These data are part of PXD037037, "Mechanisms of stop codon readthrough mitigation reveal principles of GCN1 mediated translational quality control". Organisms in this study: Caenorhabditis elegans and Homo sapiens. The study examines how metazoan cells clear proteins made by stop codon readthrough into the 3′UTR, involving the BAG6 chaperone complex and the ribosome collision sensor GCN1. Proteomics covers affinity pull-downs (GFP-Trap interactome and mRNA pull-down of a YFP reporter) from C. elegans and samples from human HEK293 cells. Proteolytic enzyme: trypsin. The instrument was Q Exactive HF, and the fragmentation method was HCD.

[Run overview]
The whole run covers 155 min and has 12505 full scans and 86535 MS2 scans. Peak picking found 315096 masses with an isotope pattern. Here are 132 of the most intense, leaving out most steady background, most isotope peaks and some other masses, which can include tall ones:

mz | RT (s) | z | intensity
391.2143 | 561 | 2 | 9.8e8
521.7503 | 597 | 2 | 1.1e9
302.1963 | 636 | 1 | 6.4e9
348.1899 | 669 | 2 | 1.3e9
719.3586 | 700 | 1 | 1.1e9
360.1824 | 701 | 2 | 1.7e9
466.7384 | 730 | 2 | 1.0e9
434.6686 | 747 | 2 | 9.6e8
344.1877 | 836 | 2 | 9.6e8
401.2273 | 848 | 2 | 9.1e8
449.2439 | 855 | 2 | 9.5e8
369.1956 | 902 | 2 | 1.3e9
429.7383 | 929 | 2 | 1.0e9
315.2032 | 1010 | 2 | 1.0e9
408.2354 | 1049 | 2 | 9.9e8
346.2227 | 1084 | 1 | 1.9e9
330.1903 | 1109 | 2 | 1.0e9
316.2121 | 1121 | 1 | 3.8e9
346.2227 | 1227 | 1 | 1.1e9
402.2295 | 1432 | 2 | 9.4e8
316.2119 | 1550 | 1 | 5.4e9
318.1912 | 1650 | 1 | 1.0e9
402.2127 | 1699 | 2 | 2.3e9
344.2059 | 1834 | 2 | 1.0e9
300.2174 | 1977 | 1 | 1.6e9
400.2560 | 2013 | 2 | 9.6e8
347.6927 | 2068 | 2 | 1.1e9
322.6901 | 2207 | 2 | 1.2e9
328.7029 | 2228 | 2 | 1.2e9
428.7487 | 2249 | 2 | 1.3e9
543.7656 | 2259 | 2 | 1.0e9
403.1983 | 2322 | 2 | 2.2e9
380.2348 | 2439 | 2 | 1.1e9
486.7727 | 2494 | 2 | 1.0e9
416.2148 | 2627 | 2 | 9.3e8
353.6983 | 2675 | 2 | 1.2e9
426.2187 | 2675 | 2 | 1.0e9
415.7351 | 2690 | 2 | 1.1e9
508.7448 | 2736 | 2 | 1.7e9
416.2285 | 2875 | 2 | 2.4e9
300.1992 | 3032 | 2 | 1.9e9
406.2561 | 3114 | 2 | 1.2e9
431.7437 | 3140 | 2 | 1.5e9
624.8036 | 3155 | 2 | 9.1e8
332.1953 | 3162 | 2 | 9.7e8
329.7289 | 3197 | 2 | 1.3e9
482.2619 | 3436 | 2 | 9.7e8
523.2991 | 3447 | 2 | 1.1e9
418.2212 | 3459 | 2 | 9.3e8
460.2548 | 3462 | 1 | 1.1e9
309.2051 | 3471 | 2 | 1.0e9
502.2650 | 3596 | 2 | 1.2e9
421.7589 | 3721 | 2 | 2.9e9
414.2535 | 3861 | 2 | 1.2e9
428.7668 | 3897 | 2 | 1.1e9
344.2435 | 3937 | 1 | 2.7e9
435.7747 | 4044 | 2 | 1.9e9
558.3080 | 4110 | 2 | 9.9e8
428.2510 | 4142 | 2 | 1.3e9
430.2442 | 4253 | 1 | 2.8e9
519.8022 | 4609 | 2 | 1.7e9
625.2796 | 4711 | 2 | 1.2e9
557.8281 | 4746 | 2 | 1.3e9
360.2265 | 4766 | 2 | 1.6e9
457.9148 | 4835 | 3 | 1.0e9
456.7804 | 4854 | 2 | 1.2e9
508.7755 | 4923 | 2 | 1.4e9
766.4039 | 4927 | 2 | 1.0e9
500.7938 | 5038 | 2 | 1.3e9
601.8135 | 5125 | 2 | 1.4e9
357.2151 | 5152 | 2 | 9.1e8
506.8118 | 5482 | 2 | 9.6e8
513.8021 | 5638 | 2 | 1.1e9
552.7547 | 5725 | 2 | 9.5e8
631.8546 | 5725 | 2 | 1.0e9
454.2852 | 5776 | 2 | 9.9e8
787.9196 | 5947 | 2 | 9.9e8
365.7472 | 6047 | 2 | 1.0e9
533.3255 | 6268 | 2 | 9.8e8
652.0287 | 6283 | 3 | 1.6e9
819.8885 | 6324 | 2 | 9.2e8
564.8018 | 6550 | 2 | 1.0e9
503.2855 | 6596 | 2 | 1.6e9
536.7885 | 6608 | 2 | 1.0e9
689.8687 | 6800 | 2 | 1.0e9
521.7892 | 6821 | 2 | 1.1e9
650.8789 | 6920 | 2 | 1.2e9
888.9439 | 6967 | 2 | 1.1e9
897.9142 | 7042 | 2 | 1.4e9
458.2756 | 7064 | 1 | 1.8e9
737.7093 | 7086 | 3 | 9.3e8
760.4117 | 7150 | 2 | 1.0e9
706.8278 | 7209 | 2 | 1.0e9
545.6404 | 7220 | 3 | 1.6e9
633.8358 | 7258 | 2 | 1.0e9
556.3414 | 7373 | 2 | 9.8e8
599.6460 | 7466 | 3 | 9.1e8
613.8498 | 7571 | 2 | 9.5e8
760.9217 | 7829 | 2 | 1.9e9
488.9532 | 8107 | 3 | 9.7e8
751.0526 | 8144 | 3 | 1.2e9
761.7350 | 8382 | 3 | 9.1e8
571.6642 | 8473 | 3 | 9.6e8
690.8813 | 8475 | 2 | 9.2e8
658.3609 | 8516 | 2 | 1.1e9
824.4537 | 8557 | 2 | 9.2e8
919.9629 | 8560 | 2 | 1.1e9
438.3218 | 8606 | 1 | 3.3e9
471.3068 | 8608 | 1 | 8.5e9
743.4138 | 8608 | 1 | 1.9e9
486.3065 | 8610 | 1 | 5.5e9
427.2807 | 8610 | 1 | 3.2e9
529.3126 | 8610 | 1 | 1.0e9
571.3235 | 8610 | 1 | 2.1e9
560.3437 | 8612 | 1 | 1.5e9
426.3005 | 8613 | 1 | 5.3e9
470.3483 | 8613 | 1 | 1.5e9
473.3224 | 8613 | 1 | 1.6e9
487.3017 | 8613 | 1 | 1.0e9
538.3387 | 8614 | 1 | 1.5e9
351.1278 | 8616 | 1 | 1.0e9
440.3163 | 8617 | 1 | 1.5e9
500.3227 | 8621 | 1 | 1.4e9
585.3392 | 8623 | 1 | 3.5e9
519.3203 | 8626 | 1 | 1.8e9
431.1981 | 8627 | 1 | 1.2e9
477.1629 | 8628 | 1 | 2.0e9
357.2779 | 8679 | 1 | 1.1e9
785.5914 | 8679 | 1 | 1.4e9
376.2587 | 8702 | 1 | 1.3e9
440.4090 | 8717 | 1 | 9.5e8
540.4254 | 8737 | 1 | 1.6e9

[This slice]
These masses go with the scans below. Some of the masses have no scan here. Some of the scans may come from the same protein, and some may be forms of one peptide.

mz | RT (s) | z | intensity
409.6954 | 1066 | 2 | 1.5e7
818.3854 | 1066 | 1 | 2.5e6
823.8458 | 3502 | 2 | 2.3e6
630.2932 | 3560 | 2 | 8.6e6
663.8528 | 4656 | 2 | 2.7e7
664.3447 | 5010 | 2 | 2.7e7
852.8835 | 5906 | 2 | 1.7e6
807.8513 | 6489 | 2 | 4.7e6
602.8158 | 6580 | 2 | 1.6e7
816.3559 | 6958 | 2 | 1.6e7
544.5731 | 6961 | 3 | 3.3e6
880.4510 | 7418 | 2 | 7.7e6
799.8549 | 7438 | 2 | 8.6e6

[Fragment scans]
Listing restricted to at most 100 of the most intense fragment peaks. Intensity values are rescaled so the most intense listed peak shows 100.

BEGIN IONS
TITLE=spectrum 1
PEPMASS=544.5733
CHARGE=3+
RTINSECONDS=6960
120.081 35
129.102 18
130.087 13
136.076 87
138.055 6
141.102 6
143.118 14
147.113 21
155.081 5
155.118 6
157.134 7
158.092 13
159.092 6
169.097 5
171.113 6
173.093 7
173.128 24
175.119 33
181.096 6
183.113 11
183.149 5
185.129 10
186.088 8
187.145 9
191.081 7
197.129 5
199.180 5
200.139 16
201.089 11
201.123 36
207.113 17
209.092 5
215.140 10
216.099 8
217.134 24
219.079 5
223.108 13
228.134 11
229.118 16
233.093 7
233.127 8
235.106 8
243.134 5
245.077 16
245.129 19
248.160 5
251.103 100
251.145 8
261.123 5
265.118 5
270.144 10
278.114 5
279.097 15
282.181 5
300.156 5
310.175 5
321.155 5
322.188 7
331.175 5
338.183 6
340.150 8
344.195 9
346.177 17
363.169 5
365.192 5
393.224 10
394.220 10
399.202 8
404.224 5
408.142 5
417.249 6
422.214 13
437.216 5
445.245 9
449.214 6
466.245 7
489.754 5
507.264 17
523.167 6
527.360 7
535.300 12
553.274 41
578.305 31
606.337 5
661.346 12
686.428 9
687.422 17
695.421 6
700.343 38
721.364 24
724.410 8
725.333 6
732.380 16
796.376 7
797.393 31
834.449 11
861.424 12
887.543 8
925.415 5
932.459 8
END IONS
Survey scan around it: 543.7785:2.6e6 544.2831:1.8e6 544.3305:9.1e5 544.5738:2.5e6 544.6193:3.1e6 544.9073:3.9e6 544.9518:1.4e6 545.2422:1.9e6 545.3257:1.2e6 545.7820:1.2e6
Ranked matches:
1. DYEDLAEAM[+15.9949]ANAFR, 0.99
Assignments: 120.081: immonium F | 136.076: immonium Y | 158.092: y1-NH3 | 175.119: y1 | 251.103: a2 | 279.097: b2 | 300.156: int. DLA | 322.188: y2 | 331.175: y6-CH4SO^2+ | 363.169: y6^2+ | 393.224: y3 | 408.142: b3 | 507.264: y4 | 523.167: b4 | 578.305: y5 | 725.333: y6 | 732.380: y7-CH4SO | 796.376: y7 | 861.424: y8-CH4SO | 925.415: y8 | 932.459: y9-CH4SO

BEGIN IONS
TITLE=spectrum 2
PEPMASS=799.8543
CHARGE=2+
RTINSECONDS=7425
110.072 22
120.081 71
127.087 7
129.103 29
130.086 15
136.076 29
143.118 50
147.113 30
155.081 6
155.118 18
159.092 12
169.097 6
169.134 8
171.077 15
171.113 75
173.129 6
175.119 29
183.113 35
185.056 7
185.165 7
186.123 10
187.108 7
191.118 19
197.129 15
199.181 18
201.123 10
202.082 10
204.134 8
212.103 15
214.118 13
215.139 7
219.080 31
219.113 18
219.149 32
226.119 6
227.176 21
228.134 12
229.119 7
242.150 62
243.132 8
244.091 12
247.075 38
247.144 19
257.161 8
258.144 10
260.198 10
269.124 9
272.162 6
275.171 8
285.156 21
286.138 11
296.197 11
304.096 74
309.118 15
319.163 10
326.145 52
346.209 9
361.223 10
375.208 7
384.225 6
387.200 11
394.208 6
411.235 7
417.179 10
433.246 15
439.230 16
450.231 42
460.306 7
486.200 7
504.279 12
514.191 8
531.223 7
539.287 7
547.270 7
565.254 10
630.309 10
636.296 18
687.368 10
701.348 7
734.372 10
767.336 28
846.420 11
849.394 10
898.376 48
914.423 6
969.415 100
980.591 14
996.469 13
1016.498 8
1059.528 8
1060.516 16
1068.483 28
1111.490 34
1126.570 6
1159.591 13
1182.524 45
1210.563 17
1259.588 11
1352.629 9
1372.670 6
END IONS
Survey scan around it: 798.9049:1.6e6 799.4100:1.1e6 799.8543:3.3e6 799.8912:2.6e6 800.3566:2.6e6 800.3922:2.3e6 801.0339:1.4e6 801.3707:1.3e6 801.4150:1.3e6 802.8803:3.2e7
Ranked matches:
1. DMGLNVAMMADSTSR, 0.99
Assignments: 175.119: y1 | 219.080: a2 | 247.075: b2 | 285.156: int. GLN | 304.096: b3 | 384.225: int. GLNV | 417.179: b4 | 450.231: y4 | 531.223: b5 | 565.254: y5 | 636.296: y6 | 767.336: y7 | 898.376: y8 | 969.415: y9 | 1068.483: y10 | 1182.524: y11 | 1352.629: y13

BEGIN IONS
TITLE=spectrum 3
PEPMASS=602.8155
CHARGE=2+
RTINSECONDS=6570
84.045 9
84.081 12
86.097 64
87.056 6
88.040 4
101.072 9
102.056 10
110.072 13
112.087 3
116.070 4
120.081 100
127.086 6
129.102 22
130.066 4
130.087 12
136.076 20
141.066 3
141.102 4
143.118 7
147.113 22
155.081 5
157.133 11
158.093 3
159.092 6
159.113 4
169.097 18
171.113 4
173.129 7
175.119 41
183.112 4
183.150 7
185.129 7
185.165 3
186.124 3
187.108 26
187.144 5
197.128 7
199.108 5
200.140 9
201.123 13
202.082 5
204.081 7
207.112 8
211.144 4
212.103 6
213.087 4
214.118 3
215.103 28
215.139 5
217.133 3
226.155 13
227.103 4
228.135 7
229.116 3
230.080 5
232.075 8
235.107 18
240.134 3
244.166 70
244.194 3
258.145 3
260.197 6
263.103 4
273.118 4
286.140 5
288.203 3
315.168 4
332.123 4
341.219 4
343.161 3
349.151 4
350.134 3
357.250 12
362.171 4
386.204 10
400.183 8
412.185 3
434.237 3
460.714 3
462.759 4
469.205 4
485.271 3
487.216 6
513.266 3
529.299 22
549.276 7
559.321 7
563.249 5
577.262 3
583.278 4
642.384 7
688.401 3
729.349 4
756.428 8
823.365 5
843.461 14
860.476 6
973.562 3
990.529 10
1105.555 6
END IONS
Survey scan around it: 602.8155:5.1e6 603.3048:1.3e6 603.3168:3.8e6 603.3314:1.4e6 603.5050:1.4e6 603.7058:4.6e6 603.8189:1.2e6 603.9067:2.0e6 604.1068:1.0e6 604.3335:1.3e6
Ranked matches:
1. VDFSNIGDIPK, 0.99
Assignments: 84.081: immonium K-NH3 | 86.097: immonium L/I | 87.056: immonium N | 88.040: immonium D | 120.081: immonium F | 129.102: y1-H2O | 130.087: y1-NH3 | 143.118: int. IG-CO | 147.113: y1 | 171.113: int. IG | 183.150: int. IP-CO | 187.108: a2 | 200.140: int. NI-CO | 202.082: int. SN | 207.112: int. FS-CO | 211.144: int. IP | 215.103: b2 | 226.155: y2-H2O | 228.135: int. NI | 235.107: int. FS | 244.166: y2 | 263.103: int. DF | 286.140: int. IGD | 315.168: int. SNI | 332.123: int. DFS-H2O | 349.151: int. FSN | 350.134: int. DFS | 357.250: y3 | 362.171: b3 | 400.183: int. NIGD | 529.299: y5 | 563.249: b5 | 642.384: y6 | 756.428: y7 | 843.461: y8 | 990.529: y9 | 1105.555: y10

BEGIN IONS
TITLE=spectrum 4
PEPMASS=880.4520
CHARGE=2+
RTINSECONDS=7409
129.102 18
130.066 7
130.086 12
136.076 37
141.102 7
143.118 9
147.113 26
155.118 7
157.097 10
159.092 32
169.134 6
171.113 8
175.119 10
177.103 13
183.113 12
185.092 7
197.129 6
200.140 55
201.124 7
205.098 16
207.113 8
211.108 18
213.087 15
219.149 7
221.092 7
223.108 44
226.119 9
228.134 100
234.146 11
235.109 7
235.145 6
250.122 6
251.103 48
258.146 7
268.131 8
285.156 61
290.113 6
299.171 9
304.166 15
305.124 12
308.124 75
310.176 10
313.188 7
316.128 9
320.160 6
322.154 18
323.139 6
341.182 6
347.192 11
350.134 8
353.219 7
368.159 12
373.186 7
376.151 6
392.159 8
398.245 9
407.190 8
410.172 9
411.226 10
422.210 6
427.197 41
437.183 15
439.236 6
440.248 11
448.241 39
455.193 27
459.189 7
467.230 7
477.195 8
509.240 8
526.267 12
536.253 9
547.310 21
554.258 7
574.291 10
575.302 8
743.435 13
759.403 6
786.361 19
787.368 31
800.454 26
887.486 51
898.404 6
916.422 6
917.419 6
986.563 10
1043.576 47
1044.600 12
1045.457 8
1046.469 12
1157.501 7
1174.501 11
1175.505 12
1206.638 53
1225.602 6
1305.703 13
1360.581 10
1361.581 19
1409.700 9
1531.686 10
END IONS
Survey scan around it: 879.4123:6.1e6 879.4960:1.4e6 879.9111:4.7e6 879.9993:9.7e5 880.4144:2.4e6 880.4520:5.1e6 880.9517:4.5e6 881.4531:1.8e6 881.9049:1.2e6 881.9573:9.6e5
Ranked matches:
1. SYGFVYGVSGPVVTAEK, 0.99
Assignments: 129.102: y1-H2O | 130.086: y1-NH3 | 136.076: immonium Y | 147.113: y1 | 223.108: a2 | 251.103: b2 | 258.146: y2-H2O | 290.113: b3-H2O | 304.166: int. GFV | 308.124: b3 | 320.160: int. VYG | 341.182: int. VSGP | 347.192: y3 | 353.219: int. GPVV | 368.159: int. YGF | 407.190: int. YGVS | 427.197: a4 | 437.183: b4-H2O | 448.241: y4 | 455.193: b4 | 467.230: int. YGFV | 526.267: a5 | 536.253: b5-H2O | 547.310: y5 | 554.258: b5 | 743.435: y7 | 800.454: y8 | 887.486: y9 | 986.563: y10 | 1043.576: y11 | 1206.638: y12 | 1305.703: y13

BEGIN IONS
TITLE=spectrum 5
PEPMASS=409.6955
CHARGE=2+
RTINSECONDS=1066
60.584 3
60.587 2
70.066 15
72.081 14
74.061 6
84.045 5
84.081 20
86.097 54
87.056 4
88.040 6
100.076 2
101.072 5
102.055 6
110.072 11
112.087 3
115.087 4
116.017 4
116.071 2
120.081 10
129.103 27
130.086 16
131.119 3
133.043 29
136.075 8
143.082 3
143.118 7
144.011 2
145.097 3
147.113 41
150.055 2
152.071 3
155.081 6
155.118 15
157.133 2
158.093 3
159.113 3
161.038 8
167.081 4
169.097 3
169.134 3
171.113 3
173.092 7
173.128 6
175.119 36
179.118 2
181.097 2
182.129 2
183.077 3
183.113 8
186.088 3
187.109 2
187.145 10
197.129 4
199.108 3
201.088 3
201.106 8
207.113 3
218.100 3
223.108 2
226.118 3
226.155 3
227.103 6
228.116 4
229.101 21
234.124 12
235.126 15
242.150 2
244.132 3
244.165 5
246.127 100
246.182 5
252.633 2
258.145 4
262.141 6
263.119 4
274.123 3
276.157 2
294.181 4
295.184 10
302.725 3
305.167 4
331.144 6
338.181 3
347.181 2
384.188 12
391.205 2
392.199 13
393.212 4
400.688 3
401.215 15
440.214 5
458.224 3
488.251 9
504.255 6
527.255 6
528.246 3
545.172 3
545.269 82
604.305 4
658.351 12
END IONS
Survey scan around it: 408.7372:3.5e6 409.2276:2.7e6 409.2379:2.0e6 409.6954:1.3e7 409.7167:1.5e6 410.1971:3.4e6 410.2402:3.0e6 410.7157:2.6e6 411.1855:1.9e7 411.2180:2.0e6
Ranked matches:
1. C[+57.0215]LGSPER, 0.99
Assignments: 70.066: immonium P | 84.045: immonium E-H2O | 86.097: immonium L/I | 102.055: immonium E | 112.087: immonium R-NH3 | 133.043: a1 | 143.118: int. LG-CO | 158.093: y1-NH3 | 171.113: int. LG | 175.119: y1 | 199.108: int. PE-CO | 227.103: int. PE | 246.127: a2 | 258.145: int. LGS | 274.123: b2 | 331.144: b3 | 384.188: y3-NH3 | 400.688: parent-H2O^2+ | 401.215: y3 | 488.251: y4 | 527.255: y5-H2O | 528.246: y5-NH3 | 545.269: y5 | 658.351: y6

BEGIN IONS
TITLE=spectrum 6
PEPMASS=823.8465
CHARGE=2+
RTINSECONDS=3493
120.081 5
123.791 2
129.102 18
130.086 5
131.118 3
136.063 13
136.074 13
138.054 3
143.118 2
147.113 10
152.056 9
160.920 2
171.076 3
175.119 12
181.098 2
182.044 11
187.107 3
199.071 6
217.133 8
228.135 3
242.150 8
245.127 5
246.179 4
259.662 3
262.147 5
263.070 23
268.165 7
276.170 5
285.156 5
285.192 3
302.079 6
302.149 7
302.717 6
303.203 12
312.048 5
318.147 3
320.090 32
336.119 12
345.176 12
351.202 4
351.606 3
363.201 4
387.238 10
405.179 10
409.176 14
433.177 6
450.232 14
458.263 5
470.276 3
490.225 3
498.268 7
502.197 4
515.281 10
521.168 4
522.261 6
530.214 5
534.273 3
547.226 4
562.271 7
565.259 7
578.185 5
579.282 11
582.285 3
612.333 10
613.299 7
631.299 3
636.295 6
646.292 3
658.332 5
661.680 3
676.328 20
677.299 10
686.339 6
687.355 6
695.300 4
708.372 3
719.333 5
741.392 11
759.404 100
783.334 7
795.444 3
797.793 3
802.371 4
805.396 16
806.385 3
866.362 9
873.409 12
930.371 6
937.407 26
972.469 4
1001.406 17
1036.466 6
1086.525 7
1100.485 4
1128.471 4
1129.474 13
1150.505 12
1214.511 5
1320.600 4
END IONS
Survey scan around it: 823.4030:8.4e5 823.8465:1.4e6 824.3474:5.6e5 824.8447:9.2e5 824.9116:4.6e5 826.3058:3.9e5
Ranked matches:
1. DM[+15.9949]GLNVAM[+31.9898]MADSTSR, 0.50
2. DM[+15.9949]GLNVAMM[+31.9898]ADSTSR, 0.40
Too few site-determining ions to place the modification firmly.
Assignments under the best match: 175.119: y1 | 199.071: b2-CH4SO | 245.127: y2-NH3 | 262.147: y2 | 263.070: b2 | 302.079: b3-H2O | 320.090: b3 | 363.201: y3 | 405.179: a4 | 433.177: b4 | 450.232: y4 | 547.226: b5 | 565.259: y5 | 636.295: y6 | 646.292: b6 | 930.371: y8 | 1001.406: y9 | 1100.485: y10 | 1214.511: y11

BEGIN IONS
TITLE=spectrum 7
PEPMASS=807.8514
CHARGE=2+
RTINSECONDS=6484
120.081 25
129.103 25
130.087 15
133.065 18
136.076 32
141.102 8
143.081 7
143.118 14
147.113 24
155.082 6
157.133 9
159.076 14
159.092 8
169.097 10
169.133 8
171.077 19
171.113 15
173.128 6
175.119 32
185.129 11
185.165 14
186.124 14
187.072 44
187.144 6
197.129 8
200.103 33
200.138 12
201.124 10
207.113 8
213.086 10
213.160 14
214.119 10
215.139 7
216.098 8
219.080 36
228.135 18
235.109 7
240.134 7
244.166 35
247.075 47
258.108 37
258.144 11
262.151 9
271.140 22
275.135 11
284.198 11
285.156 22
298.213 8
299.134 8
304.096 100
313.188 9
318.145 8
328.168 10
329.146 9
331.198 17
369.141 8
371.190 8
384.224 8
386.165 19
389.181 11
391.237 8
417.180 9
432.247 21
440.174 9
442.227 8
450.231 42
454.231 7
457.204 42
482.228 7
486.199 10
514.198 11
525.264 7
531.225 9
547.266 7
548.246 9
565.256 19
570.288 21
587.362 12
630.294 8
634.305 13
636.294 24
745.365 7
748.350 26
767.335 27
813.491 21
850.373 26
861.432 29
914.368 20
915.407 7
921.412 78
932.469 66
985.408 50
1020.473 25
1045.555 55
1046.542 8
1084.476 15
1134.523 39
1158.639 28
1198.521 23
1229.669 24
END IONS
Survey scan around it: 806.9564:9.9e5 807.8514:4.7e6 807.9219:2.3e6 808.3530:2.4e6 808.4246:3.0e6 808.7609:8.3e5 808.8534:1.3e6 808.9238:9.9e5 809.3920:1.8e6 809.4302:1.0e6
Against scan 2, this peptide measures about 15.99 Da heavier. Recurring here: that scan's b3, b4, b5, y1, y4, y5, y6 and y7. Moved by the same mass: that scan's y8 to 914.368, y9 to 985.408, y10 to 1084.476, y11 to 1198.521.
Ranked matches:
1. DMGLNVAM[+15.9949]MADSTSR, 0.98
Assignments: 175.119: y1 | 219.080: a2 | 247.075: b2 | 262.151: y2 | 285.156: int. GLN | 304.096: b3 | 384.224: int. GLNV | 417.180: b4 | 450.231: y4 | 514.198: b5-NH3 | 531.225: b5 | 565.256: y5 | 630.294: b6 | 636.294: y6 | 767.335: y7 | 850.373: y8-CH4SO | 914.368: y8 | 915.407: b9-CH4SO | 921.412: y9-CH4SO | 985.408: y9 | 1020.473: y10-CH4SO | 1084.476: y10 | 1134.523: y11-CH4SO | 1198.521: y11
Probably mixed in: DAAQALIAINSDTSPK, charge 2, m/z 807.92; its peaks: 147.113: y1 | 187.072: b2 | 244.166: y2 | 258.108: b3 | 331.198: y3 | 386.165: b4 | 432.247: y4 | 457.204: b5 | 570.288: b6 | 634.305: y6 | 748.350: y7 | 861.432: y8 | 932.469: y9 | 1045.555: y10 | 1158.639: y11 | 1229.669: y12

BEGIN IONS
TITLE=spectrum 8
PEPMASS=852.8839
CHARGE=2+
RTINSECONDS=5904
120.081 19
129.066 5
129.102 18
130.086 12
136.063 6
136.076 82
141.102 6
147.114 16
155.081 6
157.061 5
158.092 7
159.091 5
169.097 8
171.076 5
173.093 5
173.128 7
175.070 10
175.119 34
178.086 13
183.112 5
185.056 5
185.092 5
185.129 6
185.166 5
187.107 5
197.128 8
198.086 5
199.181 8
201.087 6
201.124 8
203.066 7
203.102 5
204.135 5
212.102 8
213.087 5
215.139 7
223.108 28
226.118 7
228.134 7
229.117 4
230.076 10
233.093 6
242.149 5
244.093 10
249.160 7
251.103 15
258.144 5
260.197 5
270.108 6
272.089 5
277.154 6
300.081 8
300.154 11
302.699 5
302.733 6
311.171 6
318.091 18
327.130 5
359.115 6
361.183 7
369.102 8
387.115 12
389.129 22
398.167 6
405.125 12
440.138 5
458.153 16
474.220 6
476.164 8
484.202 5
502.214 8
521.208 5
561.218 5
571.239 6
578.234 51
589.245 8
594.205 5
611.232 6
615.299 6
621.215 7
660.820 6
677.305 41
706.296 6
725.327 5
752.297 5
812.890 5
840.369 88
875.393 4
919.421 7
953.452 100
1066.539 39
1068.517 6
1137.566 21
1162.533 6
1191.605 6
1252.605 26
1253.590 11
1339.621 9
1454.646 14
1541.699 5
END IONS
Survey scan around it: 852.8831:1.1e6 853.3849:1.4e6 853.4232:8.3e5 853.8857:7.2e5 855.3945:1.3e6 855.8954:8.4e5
Ranked matches:
1. YSN[+0.9840]SDAIIYVGC[+57.0215]GER, 0.99
Assignments: 136.076: immonium Y | 158.092: y1-NH3 | 175.070: int. SN[+0.9840]-CO | 175.119: y1 | 185.056: int. SN[+0.9840]-H2O | 185.129: int. AI | 203.066: int. SN[+0.9840] | 223.108: a2 | 233.093: b2-H2O | 249.160: int. IY-CO | 251.103: b2 | 277.154: int. IY | 300.081: int. N[+0.9840]SD-H2O | 300.154: int. DAI | 318.091: int. N[+0.9840]SD | 361.183: y3 | 389.129: int. N[+0.9840]SDA | 405.125: int. SN[+0.9840]SD | 521.208: y4 | 561.218: y5-NH3 | 578.234: y5 | 621.215: b6-H2O | 677.305: y6 | 752.297: b7 | 840.369: y7 | 953.452: y8 | 1066.539: y9 | 1137.566: y10 | 1252.605: y11 | 1339.621: y12 | 1454.646: y13 | 1541.699: y14

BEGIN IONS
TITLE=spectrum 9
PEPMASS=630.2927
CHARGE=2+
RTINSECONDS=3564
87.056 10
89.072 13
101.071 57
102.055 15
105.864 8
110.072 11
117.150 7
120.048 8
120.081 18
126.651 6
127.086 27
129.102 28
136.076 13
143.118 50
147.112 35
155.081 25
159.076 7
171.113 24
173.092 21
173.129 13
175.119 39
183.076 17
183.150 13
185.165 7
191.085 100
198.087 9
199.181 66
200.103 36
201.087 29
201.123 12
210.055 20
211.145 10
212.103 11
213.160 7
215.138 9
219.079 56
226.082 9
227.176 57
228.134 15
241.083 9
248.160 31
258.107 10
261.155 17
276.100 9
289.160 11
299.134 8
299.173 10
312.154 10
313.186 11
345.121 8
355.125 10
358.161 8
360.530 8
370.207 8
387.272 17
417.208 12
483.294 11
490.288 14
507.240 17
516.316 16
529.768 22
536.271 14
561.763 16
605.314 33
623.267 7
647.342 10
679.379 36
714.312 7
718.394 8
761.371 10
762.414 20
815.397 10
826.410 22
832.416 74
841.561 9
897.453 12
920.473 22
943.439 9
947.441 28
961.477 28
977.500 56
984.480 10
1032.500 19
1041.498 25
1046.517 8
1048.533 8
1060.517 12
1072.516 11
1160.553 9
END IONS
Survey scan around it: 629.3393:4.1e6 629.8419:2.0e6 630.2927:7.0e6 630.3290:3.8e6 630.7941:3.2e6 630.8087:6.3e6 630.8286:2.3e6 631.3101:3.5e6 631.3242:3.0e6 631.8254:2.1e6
Ranked matches:
1. M[+15.9949]AGSAM[+15.9949]YELVR, 0.99
Assignments: 102.055: immonium E | 120.048: a1 | 136.076: immonium Y | 155.081: b2-CH4SO | 175.119: y1 | 191.085: a2 | 212.103: b3-CH4SO | 219.079: b2 | 276.100: b3 | 299.134: b4-CH4SO | 345.121: b4-H2O | 387.272: y3 | 516.316: y4 | 679.379: y5 | 762.414: y6-CH4SO | 826.410: y6 | 897.453: y7 | 977.500: y9-CH4SO | 984.480: y8 | 1041.498: y9
Probably mixed in: VAQENIDEITK, charge 2, m/z 630.33; its peaks: 147.112: y1 | 171.113: b2 | 248.160: y2 | 299.173: b3 | 490.288: y4 | 605.314: y5 | 718.394: y6 | 961.477: y8

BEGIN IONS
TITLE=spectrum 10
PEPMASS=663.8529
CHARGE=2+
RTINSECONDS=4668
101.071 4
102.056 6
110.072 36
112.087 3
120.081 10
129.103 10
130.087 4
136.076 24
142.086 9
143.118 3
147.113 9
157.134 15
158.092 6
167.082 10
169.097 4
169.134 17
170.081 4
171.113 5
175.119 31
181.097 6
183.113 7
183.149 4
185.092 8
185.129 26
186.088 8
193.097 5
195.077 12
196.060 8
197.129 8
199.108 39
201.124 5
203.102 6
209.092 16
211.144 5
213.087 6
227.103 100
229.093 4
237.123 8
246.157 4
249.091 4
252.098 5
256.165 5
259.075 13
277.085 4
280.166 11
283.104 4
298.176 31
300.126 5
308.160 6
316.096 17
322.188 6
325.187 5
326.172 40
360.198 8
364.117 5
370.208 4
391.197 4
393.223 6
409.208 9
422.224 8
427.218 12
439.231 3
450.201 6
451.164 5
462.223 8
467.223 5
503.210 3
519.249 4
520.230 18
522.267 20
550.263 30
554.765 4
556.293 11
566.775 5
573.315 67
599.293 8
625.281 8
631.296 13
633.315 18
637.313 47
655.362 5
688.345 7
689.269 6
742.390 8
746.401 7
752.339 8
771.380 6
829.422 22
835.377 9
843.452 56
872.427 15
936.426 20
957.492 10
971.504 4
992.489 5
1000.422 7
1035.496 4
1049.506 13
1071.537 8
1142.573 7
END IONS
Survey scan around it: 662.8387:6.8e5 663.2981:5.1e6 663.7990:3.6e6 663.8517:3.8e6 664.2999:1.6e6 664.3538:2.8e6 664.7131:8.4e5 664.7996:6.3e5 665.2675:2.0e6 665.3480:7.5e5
Ranked matches:
1. LAANNPLLC[+57.0215]GQR, 0.99
Assignments: 101.071: immonium Q | 112.087: immonium R-NH3 | 157.134: a2 | 158.092: y1-NH3 | 175.119: y1 | 185.129: b2 | 256.165: b3 | 360.198: y3 | 370.208: b4 | 422.224: y7^2+ | 467.223: b5-NH3 | 520.230: y4 | 633.315: y5 | 746.401: y6 | 843.452: y7 | 957.492: y8 | 1071.537: y9 | 1142.573: y10
Probably mixed in: EM[+15.9949]GYSSVYFAR, charge 2, m/z 663.30; its peaks: 246.157: y2 | 277.085: b2 | 393.223: y3 | 742.390: y6 | 829.422: y7 | 992.489: y8 | 1049.506: y9

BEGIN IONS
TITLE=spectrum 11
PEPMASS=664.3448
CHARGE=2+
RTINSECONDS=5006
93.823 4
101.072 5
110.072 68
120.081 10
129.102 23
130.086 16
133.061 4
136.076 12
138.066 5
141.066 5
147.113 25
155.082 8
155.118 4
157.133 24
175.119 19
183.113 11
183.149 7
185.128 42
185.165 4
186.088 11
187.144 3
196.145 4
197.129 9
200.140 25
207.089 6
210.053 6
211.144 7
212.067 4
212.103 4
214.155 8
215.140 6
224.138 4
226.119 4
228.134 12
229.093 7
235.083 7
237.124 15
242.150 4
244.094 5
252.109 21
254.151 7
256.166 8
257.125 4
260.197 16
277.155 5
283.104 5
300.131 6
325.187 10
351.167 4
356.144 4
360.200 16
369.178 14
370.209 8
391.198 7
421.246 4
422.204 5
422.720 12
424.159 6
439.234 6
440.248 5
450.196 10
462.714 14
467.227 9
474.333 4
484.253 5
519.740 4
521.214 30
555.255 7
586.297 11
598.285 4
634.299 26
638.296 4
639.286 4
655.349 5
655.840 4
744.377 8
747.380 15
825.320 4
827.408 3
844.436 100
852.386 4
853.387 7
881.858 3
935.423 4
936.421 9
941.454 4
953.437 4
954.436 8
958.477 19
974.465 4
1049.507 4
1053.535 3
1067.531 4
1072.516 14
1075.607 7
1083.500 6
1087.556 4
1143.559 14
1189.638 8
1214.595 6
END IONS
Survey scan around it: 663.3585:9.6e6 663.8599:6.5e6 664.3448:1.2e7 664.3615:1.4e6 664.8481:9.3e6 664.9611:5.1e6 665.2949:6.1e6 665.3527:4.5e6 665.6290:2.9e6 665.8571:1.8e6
Against scan 10, this peptide measures about 0.98 Da heavier. Recurring here: scan 10's b2, b3, b4 and y1. Moved by the same mass, divided by the ion's charge: scan 10's y4 to 521.214, y5 to 634.299, y6 to 747.380, y7 to 844.436, y7^2+ to 422.720.
Ranked matches:
1. LAANNPLLC[+57.0215]GQ[+0.9840]R, 0.98
Assignments: 157.133: a2 | 175.119: y1 | 185.128: b2 | 256.166: b3 | 257.125: int. AAN | 300.131: int. ANN | 325.187: int. NPL | 370.209: b4 | 422.720: y7^2+ | 467.227: b5-NH3 | 484.253: b5 | 521.214: y4 | 634.299: y5 | 747.380: y6 | 827.408: y7-NH3 | 844.436: y7 | 941.454: y8-NH3 | 958.477: y8 | 1072.516: y9 | 1143.559: y10 | 1214.595: y11

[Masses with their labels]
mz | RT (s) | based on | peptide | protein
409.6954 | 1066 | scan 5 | C[+57.0215]LGSPER | vha-13
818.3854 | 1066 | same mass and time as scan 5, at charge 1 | C[+57.0215]LGSPER | vha-13
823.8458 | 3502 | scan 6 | DM[+15.9949]GLNVAM[+31.9898]MADSTSR (site uncertain) | vha-13
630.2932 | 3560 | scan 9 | M[+15.9949]AGSAM[+15.9949]YELVR | vha-13
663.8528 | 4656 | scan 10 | LAANNPLLC[+57.0215]GQR | vha-13
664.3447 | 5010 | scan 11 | LAANNPLLC[+57.0215]GQ[+0.9840]R | vha-13
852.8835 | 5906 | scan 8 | YSN[+0.9840]SDAIIYVGC[+57.0215]GER | vha-13
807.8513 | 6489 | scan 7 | DMGLNVAM[+15.9949]MADSTSR | vha-13
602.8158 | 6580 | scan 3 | VDFSNIGDIPK | T19C3.5
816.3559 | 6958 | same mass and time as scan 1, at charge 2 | DYEDLAEAM[+15.9949]ANAFR | vha-13
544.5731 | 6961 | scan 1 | DYEDLAEAM[+15.9949]ANAFR | vha-13
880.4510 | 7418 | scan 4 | SYGFVYGVSGPVVTAEK | vha-13
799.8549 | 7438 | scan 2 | DMGLNVAMMADSTSR | vha-13

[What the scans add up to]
- Scans 1, 2, 4, 5, 6, 7, 8, 9, 10 and 11: 7 peptides of V-type proton ATPase catalytic subunit A (vha-13, Q9XW92). These scans cover residues 6-33, 210-221, 255-269, 328-342, 383-389 and 589-602 of its 606 residues.